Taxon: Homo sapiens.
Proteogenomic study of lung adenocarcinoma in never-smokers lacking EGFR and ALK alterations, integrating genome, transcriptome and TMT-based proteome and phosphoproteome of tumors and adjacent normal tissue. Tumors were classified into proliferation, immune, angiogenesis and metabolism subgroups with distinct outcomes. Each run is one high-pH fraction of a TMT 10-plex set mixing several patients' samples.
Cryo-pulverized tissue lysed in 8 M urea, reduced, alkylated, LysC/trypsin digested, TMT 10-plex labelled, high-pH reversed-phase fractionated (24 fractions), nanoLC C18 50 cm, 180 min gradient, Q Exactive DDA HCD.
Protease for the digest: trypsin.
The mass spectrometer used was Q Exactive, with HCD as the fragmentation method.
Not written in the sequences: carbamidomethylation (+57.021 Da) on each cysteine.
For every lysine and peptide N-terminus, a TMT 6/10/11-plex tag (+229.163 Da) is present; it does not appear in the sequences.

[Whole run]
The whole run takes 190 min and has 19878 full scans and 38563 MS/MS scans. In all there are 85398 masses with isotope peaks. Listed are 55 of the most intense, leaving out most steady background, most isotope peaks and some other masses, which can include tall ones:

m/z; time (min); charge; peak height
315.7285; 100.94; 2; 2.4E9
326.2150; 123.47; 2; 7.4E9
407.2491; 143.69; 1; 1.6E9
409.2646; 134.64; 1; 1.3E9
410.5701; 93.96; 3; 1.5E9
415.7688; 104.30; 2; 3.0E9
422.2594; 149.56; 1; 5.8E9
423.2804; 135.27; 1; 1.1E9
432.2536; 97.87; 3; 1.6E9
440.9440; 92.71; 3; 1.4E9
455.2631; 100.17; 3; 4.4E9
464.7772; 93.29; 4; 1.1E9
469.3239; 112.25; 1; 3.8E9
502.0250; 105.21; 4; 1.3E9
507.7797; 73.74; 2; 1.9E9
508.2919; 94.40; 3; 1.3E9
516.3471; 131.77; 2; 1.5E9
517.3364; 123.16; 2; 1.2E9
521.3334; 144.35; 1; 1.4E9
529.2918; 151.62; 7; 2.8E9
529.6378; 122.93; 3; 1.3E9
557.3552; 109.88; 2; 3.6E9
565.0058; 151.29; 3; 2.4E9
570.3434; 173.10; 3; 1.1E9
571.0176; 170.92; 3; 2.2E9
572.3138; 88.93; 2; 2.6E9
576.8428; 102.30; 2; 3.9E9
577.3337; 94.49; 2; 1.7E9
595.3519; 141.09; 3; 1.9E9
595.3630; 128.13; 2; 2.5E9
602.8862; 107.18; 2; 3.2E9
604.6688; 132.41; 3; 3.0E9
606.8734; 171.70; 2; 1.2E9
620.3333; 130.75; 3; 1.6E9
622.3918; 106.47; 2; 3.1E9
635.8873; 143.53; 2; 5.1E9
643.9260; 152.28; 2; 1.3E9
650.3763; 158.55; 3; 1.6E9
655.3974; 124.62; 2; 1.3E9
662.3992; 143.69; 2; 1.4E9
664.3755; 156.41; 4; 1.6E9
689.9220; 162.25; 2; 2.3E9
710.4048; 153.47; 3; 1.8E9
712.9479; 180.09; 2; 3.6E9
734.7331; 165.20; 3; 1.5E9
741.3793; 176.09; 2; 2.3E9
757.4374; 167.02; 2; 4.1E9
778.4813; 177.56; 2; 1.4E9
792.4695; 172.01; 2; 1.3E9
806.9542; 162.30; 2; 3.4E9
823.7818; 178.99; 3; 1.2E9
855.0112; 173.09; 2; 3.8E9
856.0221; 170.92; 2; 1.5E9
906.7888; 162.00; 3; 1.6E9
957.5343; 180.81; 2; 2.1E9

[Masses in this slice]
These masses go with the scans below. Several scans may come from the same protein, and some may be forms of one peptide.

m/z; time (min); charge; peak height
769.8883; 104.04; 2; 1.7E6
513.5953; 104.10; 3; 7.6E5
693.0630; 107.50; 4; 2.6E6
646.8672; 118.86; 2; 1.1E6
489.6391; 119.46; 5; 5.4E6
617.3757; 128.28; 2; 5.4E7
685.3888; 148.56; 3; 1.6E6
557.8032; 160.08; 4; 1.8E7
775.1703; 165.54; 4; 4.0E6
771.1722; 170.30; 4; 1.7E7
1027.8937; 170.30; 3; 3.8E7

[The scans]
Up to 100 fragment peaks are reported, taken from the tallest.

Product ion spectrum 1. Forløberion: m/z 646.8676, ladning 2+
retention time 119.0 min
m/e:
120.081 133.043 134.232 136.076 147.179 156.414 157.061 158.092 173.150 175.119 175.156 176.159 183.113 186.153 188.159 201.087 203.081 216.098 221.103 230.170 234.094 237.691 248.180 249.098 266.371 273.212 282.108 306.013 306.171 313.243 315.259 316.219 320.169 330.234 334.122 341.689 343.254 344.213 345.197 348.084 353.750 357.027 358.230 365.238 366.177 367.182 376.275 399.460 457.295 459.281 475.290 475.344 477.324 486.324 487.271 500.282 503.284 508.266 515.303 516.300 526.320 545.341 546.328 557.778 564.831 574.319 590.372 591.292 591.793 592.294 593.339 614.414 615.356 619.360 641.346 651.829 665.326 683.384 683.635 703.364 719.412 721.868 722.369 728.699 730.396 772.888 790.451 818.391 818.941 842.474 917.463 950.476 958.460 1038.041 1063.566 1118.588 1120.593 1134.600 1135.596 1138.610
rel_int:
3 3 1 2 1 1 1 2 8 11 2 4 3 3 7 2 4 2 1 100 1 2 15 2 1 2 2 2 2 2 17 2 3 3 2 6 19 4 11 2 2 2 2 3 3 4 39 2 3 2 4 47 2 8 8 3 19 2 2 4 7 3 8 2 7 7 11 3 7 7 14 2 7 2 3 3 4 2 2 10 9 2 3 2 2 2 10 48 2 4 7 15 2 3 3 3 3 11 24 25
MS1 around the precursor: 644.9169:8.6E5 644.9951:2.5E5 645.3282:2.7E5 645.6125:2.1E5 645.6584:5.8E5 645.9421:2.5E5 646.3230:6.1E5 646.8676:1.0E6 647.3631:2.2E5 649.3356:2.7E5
Labelled peaks: 230.170 [cleaved tag]; 818.391 [b5]; 475.344 [y2]; 376.275 [y1]; 343.254 [b1]; 503.284 [b2]; 315.259 [a1]; 950.476 [y6]; 590.372 [y3]; 703.364 [b4]; 790.451 [y5]; 719.412 [y4]; 546.328 [a3]; 917.463 [b6]; 574.319 [b3]; 475.290 [a2]; 133.043 [imm(C(cam))]
Top candidate: LCAEDVK (0.99)
Source protein: DNA-directed RNA polymerase III subunit RPC5 (POLR3E, Q9NVU0)

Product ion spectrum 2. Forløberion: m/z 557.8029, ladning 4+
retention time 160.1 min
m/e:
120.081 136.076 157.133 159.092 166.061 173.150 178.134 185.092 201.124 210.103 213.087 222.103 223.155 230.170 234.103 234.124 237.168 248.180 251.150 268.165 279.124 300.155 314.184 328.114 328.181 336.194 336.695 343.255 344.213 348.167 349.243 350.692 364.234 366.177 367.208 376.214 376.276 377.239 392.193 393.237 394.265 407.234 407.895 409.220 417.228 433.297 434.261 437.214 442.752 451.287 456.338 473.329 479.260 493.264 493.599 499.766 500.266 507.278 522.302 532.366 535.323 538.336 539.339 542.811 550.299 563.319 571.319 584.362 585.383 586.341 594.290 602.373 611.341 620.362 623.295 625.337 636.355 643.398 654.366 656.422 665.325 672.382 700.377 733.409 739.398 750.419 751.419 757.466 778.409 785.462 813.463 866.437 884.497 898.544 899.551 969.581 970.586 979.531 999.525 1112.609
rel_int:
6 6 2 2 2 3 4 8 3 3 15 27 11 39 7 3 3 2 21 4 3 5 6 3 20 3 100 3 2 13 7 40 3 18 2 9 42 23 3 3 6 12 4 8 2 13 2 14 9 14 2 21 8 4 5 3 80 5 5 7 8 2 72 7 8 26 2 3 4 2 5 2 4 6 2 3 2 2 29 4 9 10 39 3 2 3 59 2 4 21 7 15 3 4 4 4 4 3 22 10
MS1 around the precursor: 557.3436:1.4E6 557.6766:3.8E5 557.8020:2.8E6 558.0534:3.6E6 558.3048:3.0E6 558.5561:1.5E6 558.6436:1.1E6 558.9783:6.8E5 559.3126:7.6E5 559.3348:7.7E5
Labelled peaks: 500.266 [b6^2+]; 539.339 [y2]; 751.419 [y4]; 376.276 [y1]; 350.692 [b3^2+]; 700.377 [b3]; 230.170 [cleaved tag]; 654.366 [y3]; 563.319 [b2]; 377.239 [b1]; 999.525 [b6]; 785.462 [a4]; 251.150 [internal HI]; 366.177 [internal DLH]; 213.087 [internal DP]; 437.214 [internal HIAD]; 407.234 [b4^2+]; 223.155 [internal HI-CO]; 1112.609 [b7]; 672.382 [a3]; 442.752 [b5^2+]; 376.214 [y4^2+]; 479.260 [internal DLHL]; 535.323 [a2]; 185.092 [internal DP-CO]; 349.243 [a1]; 813.463 [b4]; 120.081 [imm(F)]; 136.076 [imm(Y)]; 300.155 [internal IAD]; 493.599 [b10^3+ M+1]; 493.264 [b10^3+]; 328.114 [internal DPD]; 979.531 [y6]; 364.234 [internal LHL]; 625.337 [b8^2+]; 884.497 [b5]; 733.409 [y4-H2O]; 159.092 [imm(W)]; 739.398 [b10^2+]; 636.355 [y3-H2O]; 367.208 [y4-H2O^2+]; 417.228 [b8^3+]
Top candidate: FWHIADLHLDPDYK (0.99)
Source protein: Acid sphingomyelinase-like phosphodiesterase 3b (SMPDL3B, Q92485)

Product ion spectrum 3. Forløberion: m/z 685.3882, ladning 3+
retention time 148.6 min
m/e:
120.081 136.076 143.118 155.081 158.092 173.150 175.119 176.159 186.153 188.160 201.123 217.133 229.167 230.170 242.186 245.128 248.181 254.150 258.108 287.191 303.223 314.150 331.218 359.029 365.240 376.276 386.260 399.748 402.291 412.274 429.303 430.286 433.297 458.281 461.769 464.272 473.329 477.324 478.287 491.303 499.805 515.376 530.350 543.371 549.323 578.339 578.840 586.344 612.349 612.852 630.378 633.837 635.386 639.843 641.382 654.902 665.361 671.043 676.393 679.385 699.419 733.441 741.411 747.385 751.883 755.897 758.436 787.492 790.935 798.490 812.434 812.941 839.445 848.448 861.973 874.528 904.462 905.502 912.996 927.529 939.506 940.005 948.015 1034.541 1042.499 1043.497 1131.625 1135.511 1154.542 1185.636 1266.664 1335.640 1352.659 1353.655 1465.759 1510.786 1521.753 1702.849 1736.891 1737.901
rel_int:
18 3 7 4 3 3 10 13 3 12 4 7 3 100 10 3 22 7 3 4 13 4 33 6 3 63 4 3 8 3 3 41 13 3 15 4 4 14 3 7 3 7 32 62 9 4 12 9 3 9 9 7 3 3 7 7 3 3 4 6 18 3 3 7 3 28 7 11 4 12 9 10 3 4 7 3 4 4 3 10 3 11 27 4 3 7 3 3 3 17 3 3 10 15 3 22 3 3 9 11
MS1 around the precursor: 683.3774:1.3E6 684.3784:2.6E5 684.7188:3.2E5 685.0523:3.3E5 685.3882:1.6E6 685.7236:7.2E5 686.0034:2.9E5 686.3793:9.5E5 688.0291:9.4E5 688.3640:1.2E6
Labelled peaks: 230.170 [cleaved tag]; 376.276 [y1]; 543.371 [b3]; 430.286 [b2]; 331.218 [b1]; 755.897 [y10^2+]; 1510.786 [y10]; 120.081 [imm(F)]; 461.769 [y5^2+]; 303.223 [a1]; 787.492 [b5]; 812.941 [y11^2+ M+1]; 812.434 [y11^2+]; 630.378 [y3-NH3]; 402.291 [a2]; 217.133 [internal PF-CO]; 491.303 [y2]; 747.385 [y10-NH3^2+]; 861.973 [y12^2+]; 758.436 [y4-NH3]; 515.376 [a3]; 633.837 [y8^2+]; 679.385 [precursor-NH3^3+]; 905.502 [y5-NH3]; 1034.541 [y6-NH3]; 839.445 [b12^2+]; 412.274 [b2-H2O]; 1266.664 [y8]; 1131.625 [b8]; 245.128 [internal PF]; 874.528 [b6]; 258.108 [internal QE]
Top candidate: TVLPFSQEFQRDK isolated at M+1 (0.99)
Source protein: Cytoplasmic FMR1-interacting protein 1 (CYFIP1, Q7L576)

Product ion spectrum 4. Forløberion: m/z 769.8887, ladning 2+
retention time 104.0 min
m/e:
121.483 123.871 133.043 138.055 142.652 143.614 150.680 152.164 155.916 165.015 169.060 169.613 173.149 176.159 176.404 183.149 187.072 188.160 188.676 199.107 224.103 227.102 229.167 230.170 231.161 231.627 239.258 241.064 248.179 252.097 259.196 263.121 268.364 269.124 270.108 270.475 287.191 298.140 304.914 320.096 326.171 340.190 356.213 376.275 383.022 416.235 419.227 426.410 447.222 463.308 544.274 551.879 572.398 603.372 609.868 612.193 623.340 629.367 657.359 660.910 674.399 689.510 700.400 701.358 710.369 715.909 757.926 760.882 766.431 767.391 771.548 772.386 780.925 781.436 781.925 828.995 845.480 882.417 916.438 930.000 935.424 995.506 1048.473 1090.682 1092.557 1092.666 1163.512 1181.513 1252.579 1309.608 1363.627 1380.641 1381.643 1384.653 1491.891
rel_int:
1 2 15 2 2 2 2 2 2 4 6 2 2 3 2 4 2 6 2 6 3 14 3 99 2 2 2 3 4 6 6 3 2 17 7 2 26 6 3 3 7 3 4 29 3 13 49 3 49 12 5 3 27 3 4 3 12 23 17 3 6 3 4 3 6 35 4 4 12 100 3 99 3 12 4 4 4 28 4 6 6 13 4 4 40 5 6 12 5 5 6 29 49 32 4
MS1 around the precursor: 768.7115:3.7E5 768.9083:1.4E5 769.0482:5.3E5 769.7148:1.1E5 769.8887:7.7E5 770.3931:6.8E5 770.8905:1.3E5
Labelled peaks: 767.391 [y5]; 772.386 [b5]; 230.170 [cleaved tag]; 419.227 [a2]; 447.222 [b2]; 1092.557 [y8]; 376.275 [y1]; 882.417 [y6]; 287.191 [b1]; 629.367 [a4]; 657.359 [b4]; 133.043 [imm(C(cam))]; 995.506 [y7]; 463.308 [y2]; 623.340 [y3]; 326.171 [internal PLN[Deamidated]]; 710.369 [y4]; 259.196 [a1]; 1163.512 [b9]; 544.274 [b3]; 1252.579 [y9]; 760.882 [precursor-H2O^2+]; 916.438 [b7]
Top candidate: GCPLN[Deamidated]GSCSK (0.99)
Source protein: Zinc finger CCCH-type antiviral protein 1 (ZC3HAV1, Q7Z2W4)

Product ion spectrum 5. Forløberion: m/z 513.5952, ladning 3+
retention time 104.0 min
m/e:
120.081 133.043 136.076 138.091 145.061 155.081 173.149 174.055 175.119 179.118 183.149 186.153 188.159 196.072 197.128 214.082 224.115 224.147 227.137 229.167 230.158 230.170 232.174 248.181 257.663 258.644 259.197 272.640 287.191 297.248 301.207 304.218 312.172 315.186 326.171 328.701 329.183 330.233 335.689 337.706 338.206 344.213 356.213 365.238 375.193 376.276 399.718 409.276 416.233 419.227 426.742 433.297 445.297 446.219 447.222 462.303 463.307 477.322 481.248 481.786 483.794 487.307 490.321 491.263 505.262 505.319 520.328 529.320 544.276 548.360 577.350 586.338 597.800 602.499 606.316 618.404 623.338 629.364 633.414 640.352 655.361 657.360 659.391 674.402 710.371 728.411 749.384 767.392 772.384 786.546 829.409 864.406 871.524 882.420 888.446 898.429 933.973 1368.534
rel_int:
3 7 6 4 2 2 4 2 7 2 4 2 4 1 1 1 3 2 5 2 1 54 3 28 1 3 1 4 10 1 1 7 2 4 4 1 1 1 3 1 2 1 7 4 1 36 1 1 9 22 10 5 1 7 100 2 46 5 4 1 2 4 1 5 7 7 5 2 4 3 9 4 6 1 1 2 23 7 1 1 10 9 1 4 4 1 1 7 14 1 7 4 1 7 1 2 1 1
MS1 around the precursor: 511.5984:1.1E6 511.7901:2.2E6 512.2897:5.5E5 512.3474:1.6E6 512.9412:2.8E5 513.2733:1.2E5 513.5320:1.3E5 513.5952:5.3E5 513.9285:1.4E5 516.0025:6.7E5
The same neutral mass as scan 4, at another charge and at about the same time. Shared peaks include that scan's b4, b5, y1, y2, y3, y4, y5 and y6.
Labelled peaks: 447.222 [b2]; 230.170 [cleaved tag]; 463.307 [y2]; 376.276 [y1]; 623.338 [y3]; 419.227 [a2]; 772.384 [b5]; 287.191 [b1]; 657.360 [b4]; 882.420 [y6]; 767.392 [y5]; 133.043 [imm(C(cam))]; 629.364 [a4]; 829.409 [b6]; 326.171 [internal PLN[Deamidated]]; 544.276 [b3]; 864.406 [y6-H2O]; 710.371 [y4]; 312.172 [y3^2+]; 145.061 [internal GS]; 898.429 [b7-H2O]; 445.297 [y2-H2O]; 375.193 [y5-H2O^2+]; 259.197 [a1]; 749.384 [y5-H2O]; 606.316 [y3-NH3]
Top candidate: GCPLN[Deamidated]GSCSK (0.99)
Source protein: Zinc finger CCCH-type antiviral protein 1 (ZC3HAV1, Q7Z2W4)

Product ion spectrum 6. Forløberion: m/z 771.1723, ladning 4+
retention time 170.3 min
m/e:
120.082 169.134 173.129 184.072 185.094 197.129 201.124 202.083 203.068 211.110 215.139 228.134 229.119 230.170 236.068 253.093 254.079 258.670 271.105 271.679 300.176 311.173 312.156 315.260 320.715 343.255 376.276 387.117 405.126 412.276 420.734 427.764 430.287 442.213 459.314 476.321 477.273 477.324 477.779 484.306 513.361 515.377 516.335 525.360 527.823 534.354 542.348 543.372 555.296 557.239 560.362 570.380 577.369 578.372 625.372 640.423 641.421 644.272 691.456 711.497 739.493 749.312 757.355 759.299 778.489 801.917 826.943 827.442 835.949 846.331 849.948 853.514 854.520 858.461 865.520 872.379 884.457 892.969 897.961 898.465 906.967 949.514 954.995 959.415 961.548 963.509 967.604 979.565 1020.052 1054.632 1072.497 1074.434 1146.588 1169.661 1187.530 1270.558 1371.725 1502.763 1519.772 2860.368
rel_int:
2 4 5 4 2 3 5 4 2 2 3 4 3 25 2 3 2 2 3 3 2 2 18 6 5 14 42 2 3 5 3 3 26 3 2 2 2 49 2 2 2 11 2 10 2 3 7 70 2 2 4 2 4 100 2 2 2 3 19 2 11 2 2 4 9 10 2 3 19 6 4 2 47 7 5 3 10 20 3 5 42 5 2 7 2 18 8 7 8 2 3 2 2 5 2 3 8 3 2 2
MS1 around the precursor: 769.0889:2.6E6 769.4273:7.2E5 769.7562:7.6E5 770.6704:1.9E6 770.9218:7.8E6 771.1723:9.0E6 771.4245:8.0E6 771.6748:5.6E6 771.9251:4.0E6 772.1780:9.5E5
Labelled peaks: 578.372 [y3]; 543.372 [b3]; 477.324 [y2]; 854.520 [b6]; 376.276 [y1]; 430.287 [b2]; 230.170 [cleaved tag]; 691.456 [y4]; 312.156 [internal PVD]; 343.255 [b1]; 515.377 [a3]; 739.493 [b5]; 525.360 [b3-H2O]; 778.489 [y5]; 967.604 [b7]; 1371.725 [b11]; 979.565 [y7]; 315.260 [a1]; 1169.661 [b9]; 201.124 [internal SI]; 865.520 [y6]; 412.276 [b2-H2O]; 173.129 [internal SI-CO]; 202.083 [internal NS]; 560.362 [y3-H2O]; 169.134 [internal PV-CO]; 228.134 [internal LN]; 184.072 [internal NS-H2O]; 197.129 [internal PV]; 215.139 [internal IT]; 229.119 [internal DI]; 405.126 [internal SDSD]; 1502.763 [b12]; 459.314 [y2-H2O]; 961.548 [y7-H2O]; 203.068 [internal SD]; 640.423 [b4]; 1054.632 [b8]; 711.497 [a5]
Top candidate: ISIPVDISDSDMM[Oxidation]LNIINSSITTK (0.80); ISIPVDISDSDM[Oxidation]MLNIINSSITTK (0.10)
Localization is not certain.
Source protein: T-complex protein 1 subunit gamma (CCT3, P49368)

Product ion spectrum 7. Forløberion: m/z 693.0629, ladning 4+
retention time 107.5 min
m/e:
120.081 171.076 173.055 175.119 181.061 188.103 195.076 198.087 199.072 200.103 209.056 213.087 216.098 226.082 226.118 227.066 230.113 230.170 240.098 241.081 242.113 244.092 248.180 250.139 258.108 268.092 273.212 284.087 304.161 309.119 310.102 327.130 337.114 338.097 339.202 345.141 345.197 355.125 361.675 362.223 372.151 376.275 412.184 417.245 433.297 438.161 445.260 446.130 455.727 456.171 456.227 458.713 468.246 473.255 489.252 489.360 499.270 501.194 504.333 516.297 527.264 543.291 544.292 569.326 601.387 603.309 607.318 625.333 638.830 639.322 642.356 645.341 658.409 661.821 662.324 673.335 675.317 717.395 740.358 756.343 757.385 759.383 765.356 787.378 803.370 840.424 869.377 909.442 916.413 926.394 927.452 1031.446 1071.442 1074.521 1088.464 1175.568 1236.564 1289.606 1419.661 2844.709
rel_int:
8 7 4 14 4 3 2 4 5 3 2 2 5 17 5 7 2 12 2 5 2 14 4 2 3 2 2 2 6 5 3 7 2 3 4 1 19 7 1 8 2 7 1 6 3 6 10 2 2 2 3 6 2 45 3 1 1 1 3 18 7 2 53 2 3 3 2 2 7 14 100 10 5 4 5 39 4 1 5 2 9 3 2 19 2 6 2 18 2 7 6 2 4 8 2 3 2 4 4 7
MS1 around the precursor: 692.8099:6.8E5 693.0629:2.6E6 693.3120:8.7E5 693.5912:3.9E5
Labelled peaks: 642.356 [y5]; 544.292 [b3]; 473.255 [b2]; 673.335 [b4]; 345.197 [b1]; 787.378 [b5]; 516.297 [a3]; 226.082 [internal EN-H2O]; 175.119 [y1]; 244.092 [internal EN]; 230.170 [cleaved tag]; 645.341 [a4]; 445.260 [a2]; 757.385 [y6]; 1074.521 [y9-CH4SO]; 120.081 [imm(F)]; 527.264 [b3-NH3]; 327.130 [internal ENT-H2O]; 417.245 [y3]; 304.161 [y2]; 840.424 [y7-CH4SO]; 927.452 [y8-CH4SO]; 216.098 [internal NT]; 740.358 [y6-NH3]; 226.118 [internal PQ]; 339.202 [internal PQL]; 1071.442 [b8-NH3]; 173.055 [internal DG]; 1289.606 [y11-CH4SO]; 198.087 [internal NT-H2O]; 1175.568 [y10-CH4SO]; 188.103 [internal NT-CO]; 258.108 [internal QE]; 759.383 [a5]; 200.103 [internal QA]; 456.227 [b2-NH3]; 240.098 [internal QE-H2O]; 625.333 [y5-NH3]; 372.151 [internal QEN]; 1088.464 [b8]; 916.413 [b6]; 468.246 [internal PQLE]; 213.087 [internal DP]; 1031.446 [b7]; 230.113 [internal QE-CO]; 345.141 [internal ENT]
Top candidate: DQAENEDGAQENTFSM[Oxidation]DPQLER (0.90)
Source protein: Dynamin-2 (DNM2, P50570)

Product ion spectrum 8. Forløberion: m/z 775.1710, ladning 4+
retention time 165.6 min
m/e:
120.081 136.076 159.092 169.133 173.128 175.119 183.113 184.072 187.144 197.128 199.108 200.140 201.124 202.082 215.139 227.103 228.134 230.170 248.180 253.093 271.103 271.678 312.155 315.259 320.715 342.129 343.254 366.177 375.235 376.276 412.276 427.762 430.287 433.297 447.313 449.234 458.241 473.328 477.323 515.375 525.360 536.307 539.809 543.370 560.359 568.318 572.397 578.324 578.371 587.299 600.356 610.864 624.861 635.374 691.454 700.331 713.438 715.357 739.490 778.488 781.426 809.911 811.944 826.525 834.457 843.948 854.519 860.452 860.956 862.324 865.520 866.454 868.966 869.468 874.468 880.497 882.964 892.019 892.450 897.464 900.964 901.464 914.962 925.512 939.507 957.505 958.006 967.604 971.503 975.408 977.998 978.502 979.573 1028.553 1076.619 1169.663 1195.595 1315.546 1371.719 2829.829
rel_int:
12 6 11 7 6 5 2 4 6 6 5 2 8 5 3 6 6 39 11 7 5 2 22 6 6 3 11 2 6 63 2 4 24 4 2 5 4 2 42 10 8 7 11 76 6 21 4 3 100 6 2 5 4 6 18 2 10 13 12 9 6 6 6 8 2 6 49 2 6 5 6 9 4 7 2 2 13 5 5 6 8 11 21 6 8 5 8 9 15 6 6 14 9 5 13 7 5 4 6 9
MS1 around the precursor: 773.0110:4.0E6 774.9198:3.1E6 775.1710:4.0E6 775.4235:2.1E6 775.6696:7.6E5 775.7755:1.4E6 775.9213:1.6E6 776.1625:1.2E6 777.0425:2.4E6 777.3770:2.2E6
Labelled peaks: 578.371 [y3]; 543.370 [b3]; 376.276 [y1]; 854.519 [b6]; 477.323 [y2]; 230.170 [cleaved tag]; 430.287 [b2]; 312.155 [internal PVD]; 691.454 [y4]; 739.490 [b5]; 343.254 [b1]; 515.375 [a3]; 967.604 [b7]; 778.488 [y5]; 525.360 [b3-H2O]; 201.124 [internal SI]; 1169.663 [b9]; 169.133 [internal PV-CO]; 1371.719 [b11]; 560.359 [y3-H2O]; 197.128 [internal PV]; 865.520 [y6]; 228.134 [internal LN]; 173.128 [internal SI-CO]; 315.259 [a1]; 187.144 [internal IT-CO]; 202.082 [internal NS]; 184.072 [internal NS-H2O]; 215.139 [internal IT]; 412.276 [b2-H2O]; 183.113 [internal SI-H2O]; 200.140 [internal LN-CO]
Top candidate: ISIPVDISDSDM[Oxidation]M[Oxidation]LNIINSSITTK (0.90)
Source protein: T-complex protein 1 subunit gamma (CCT3, P49368)
Probable second peptide in the scan: DLAALLHDGIPVVSSSSGK, charge 3, m/z 775.45; its peaks: 433.297 [y2]; 600.356 [b4]; 713.438 [b5]; 781.426 [y6]; 826.525 [b6]; 880.497 [y7]; 1076.619 [y9]

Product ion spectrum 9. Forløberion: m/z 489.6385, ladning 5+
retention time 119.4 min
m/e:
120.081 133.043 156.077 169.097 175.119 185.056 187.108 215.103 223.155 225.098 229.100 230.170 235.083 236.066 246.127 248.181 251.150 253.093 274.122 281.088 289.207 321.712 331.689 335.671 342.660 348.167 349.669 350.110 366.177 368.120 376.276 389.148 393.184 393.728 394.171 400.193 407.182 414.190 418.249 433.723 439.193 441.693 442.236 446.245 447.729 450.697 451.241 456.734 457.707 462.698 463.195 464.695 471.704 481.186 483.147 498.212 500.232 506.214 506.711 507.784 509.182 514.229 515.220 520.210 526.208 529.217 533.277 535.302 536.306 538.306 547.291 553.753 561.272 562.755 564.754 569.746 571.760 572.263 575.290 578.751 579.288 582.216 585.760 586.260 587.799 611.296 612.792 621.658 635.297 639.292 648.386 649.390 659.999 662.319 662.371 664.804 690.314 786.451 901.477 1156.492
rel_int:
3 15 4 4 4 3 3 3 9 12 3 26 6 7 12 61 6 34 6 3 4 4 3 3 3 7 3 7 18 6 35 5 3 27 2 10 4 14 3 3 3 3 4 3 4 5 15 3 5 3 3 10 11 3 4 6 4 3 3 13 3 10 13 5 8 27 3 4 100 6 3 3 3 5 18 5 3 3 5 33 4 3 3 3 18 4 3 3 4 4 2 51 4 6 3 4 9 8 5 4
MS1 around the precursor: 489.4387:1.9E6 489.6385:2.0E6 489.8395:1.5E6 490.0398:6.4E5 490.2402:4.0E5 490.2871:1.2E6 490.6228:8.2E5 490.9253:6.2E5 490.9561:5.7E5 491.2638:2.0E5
Labelled peaks: 536.306 [y2]; 649.390 [y3]; 376.276 [y1]; 578.751 [b8^2+]; 393.728 [y4^2+]; 230.170 [cleaved tag]; 587.799 [y7^2+]; 366.177 [internal LDH]; 451.241 [y5^2+]; 133.043 [imm(C(cam))]; 507.784 [y6^2+]; 514.229 [b7^2+]; 526.208 [internal CLDH]; 786.451 [y4]; 368.120 [internal DDH]; 569.746 [b8-H2O^2+]; 901.477 [y5]; 389.148 [internal CLD]; 442.236 [y5-H2O^2+]; 483.147 [internal DDHD]; 579.288 [y7-NH3^2+]; 635.297 [b9^2+]; 1156.492 [b8]
Top candidate: VDDHDSEEICLDHLCK isolated at M+1 (0.99)
Source protein: Zinc finger CCCH-type antiviral protein 1 (ZC3HAV1, Q7Z2W4)

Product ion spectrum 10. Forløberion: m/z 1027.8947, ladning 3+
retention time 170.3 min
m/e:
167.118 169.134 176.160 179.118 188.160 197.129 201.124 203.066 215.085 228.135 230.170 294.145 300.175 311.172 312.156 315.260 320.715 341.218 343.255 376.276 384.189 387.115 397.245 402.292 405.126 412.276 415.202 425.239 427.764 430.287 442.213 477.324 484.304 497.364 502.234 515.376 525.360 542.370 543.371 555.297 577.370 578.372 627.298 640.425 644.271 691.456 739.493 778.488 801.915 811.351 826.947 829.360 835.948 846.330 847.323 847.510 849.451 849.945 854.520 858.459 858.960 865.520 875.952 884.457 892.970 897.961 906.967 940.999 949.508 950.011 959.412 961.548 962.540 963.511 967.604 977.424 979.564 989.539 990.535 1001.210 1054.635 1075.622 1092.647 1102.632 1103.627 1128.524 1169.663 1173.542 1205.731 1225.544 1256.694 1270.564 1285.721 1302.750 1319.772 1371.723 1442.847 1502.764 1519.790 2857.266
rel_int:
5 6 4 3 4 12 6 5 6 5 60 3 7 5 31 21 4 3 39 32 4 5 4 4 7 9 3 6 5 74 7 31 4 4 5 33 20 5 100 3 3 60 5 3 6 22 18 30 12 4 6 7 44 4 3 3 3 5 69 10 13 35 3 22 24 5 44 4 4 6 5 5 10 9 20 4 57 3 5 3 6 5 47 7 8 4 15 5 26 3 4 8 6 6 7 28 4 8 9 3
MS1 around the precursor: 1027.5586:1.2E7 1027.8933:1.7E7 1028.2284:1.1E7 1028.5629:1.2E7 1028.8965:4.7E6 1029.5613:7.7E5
Compared with scan 8, this peptide measures about 15.99 Da lighter. The peaks in common include scan 8's b9, b11, y1, y2, y3, y4, y5 and y6.
Labelled peaks: 543.371 [b3]; 430.287 [b2]; 854.520 [b6]; 578.372 [y3]; 230.170 [cleaved tag]; 979.564 [y7]; 1092.647 [y8]; 343.255 [b1]; 865.520 [y6]; 515.376 [a3]; 376.276 [y1]; 312.156 [internal PVD]; 477.324 [y2]; 778.488 [y5]; 1371.723 [b11]; 1205.731 [y9]; 691.456 [y4]; 315.260 [a1]; 525.360 [b3-H2O]; 967.604 [b7]; 739.493 [b5]; 1169.663 [b9]; 197.129 [internal PV]; 962.540 [y7-NH3]; 412.276 [b2-H2O]; 1502.764 [b12]; 1319.772 [y10]; 405.126 [internal SDSD]; 425.239 [internal IPVD]; 1302.750 [y10-NH3]; 1054.635 [b8]; 201.124 [internal SI]; 169.134 [internal PV-CO]; 203.066 [internal SD]; 1075.622 [y8-NH3]; 627.298 [internal PVDISD]; 228.135 [internal LN]; 961.548 [y7-H2O]; 397.245 [internal SIPV]; 402.292 [a2]; 1256.694 [b10]; 341.218 [internal LNI]; 640.425 [b4]; 847.510 [y6-H2O]
Top candidate: ISIPVDISDSDMM[Oxidation]LNIINSSITTK (0.85); ISIPVDISDSDM[Oxidation]MLNIINSSITTK (0.05)
Localization is not certain.
Source protein: T-complex protein 1 subunit gamma (CCT3, P49368)

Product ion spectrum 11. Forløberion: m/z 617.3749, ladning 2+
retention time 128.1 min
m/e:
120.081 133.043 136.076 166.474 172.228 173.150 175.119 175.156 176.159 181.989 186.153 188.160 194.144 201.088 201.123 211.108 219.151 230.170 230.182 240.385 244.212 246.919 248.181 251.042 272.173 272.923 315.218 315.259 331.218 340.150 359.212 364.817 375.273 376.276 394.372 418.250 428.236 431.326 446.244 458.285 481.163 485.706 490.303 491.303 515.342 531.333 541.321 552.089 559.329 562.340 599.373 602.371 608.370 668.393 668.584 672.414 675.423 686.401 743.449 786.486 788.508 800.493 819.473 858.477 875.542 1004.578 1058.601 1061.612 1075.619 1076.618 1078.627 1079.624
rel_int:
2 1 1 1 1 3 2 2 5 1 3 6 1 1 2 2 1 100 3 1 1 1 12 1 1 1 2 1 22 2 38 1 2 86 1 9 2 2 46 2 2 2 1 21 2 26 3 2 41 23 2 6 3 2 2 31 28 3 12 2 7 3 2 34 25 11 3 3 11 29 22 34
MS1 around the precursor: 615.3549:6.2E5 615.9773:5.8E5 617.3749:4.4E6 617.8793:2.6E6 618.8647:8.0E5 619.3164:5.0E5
Labelled peaks: 230.170 [cleaved tag]; 376.276 [y1]; 446.244 [b2]; 559.329 [b3]; 359.212 [b1]; 858.477 [b6]; 672.414 [b4]; 675.423 [y4]; 531.333 [a3]; 875.542 [y6]; 562.340 [y3]; 331.218 [a1]; 491.303 [y2]; 743.449 [b5]; 418.250 [a2]; 788.508 [y5]; 541.321 [b3-H2O]; 608.370 [precursor-H2O^2+]; 428.236 [b2-H2O]; 201.123 [internal SL]
Top candidate: ESLIADK (0.90); ESILADK (0.05)
These differ only by I and L, which have the same mass.
Source protein: Cytoplasmic FMR1-interacting protein 1 (CYFIP1, Q7L576) (or a close relative)

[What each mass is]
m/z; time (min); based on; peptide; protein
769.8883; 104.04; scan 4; GCPLN[Deamidated]GSCSK; ZC3HAV1
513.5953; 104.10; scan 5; GCPLN[Deamidated]GSCSK; ZC3HAV1
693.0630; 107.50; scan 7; DQAENEDGAQENTFSM[Oxidation]DPQLER; DNM2
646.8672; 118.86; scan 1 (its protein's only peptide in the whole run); LCAEDVK; POLR3E (rests on one peptide)
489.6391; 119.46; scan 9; VDDHDSEEICLDHLCK isolated at M+1; ZC3HAV1
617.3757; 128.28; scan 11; ESLIADK; CYFIP1 (or a close relative)
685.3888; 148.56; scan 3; TVLPFSQEFQRDK isolated at M+1; CYFIP1
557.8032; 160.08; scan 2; FWHIADLHLDPDYK; SMPDL3B
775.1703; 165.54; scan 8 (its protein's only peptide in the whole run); ISIPVDISDSDM[Oxidation]M[Oxidation]LNIINSSITTK; CCT3 (rests on one peptide)
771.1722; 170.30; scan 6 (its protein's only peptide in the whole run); ISIPVDISDSDMM[Oxidation]LNIINSSITTK (site uncertain); CCT3 (rests on one peptide)
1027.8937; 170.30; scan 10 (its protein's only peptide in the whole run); ISIPVDISDSDMM[Oxidation]LNIINSSITTK (site uncertain); CCT3 (rests on one peptide)

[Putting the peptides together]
- Scans 3 and 11: 2 peptides of Cytoplasmic FMR1-interacting protein 1 (CYFIP1, Q7L576). These scans cover residues 567-573 and 867-879 of its 1253 residues. 1 of the peptides could also come from a close relative.
- Scans 4, 5 and 9: 2 peptides of Zinc finger CCCH-type antiviral protein 1 (ZC3HAV1, Q7Z2W4). These scans cover residues 504-529 of its 902 residues.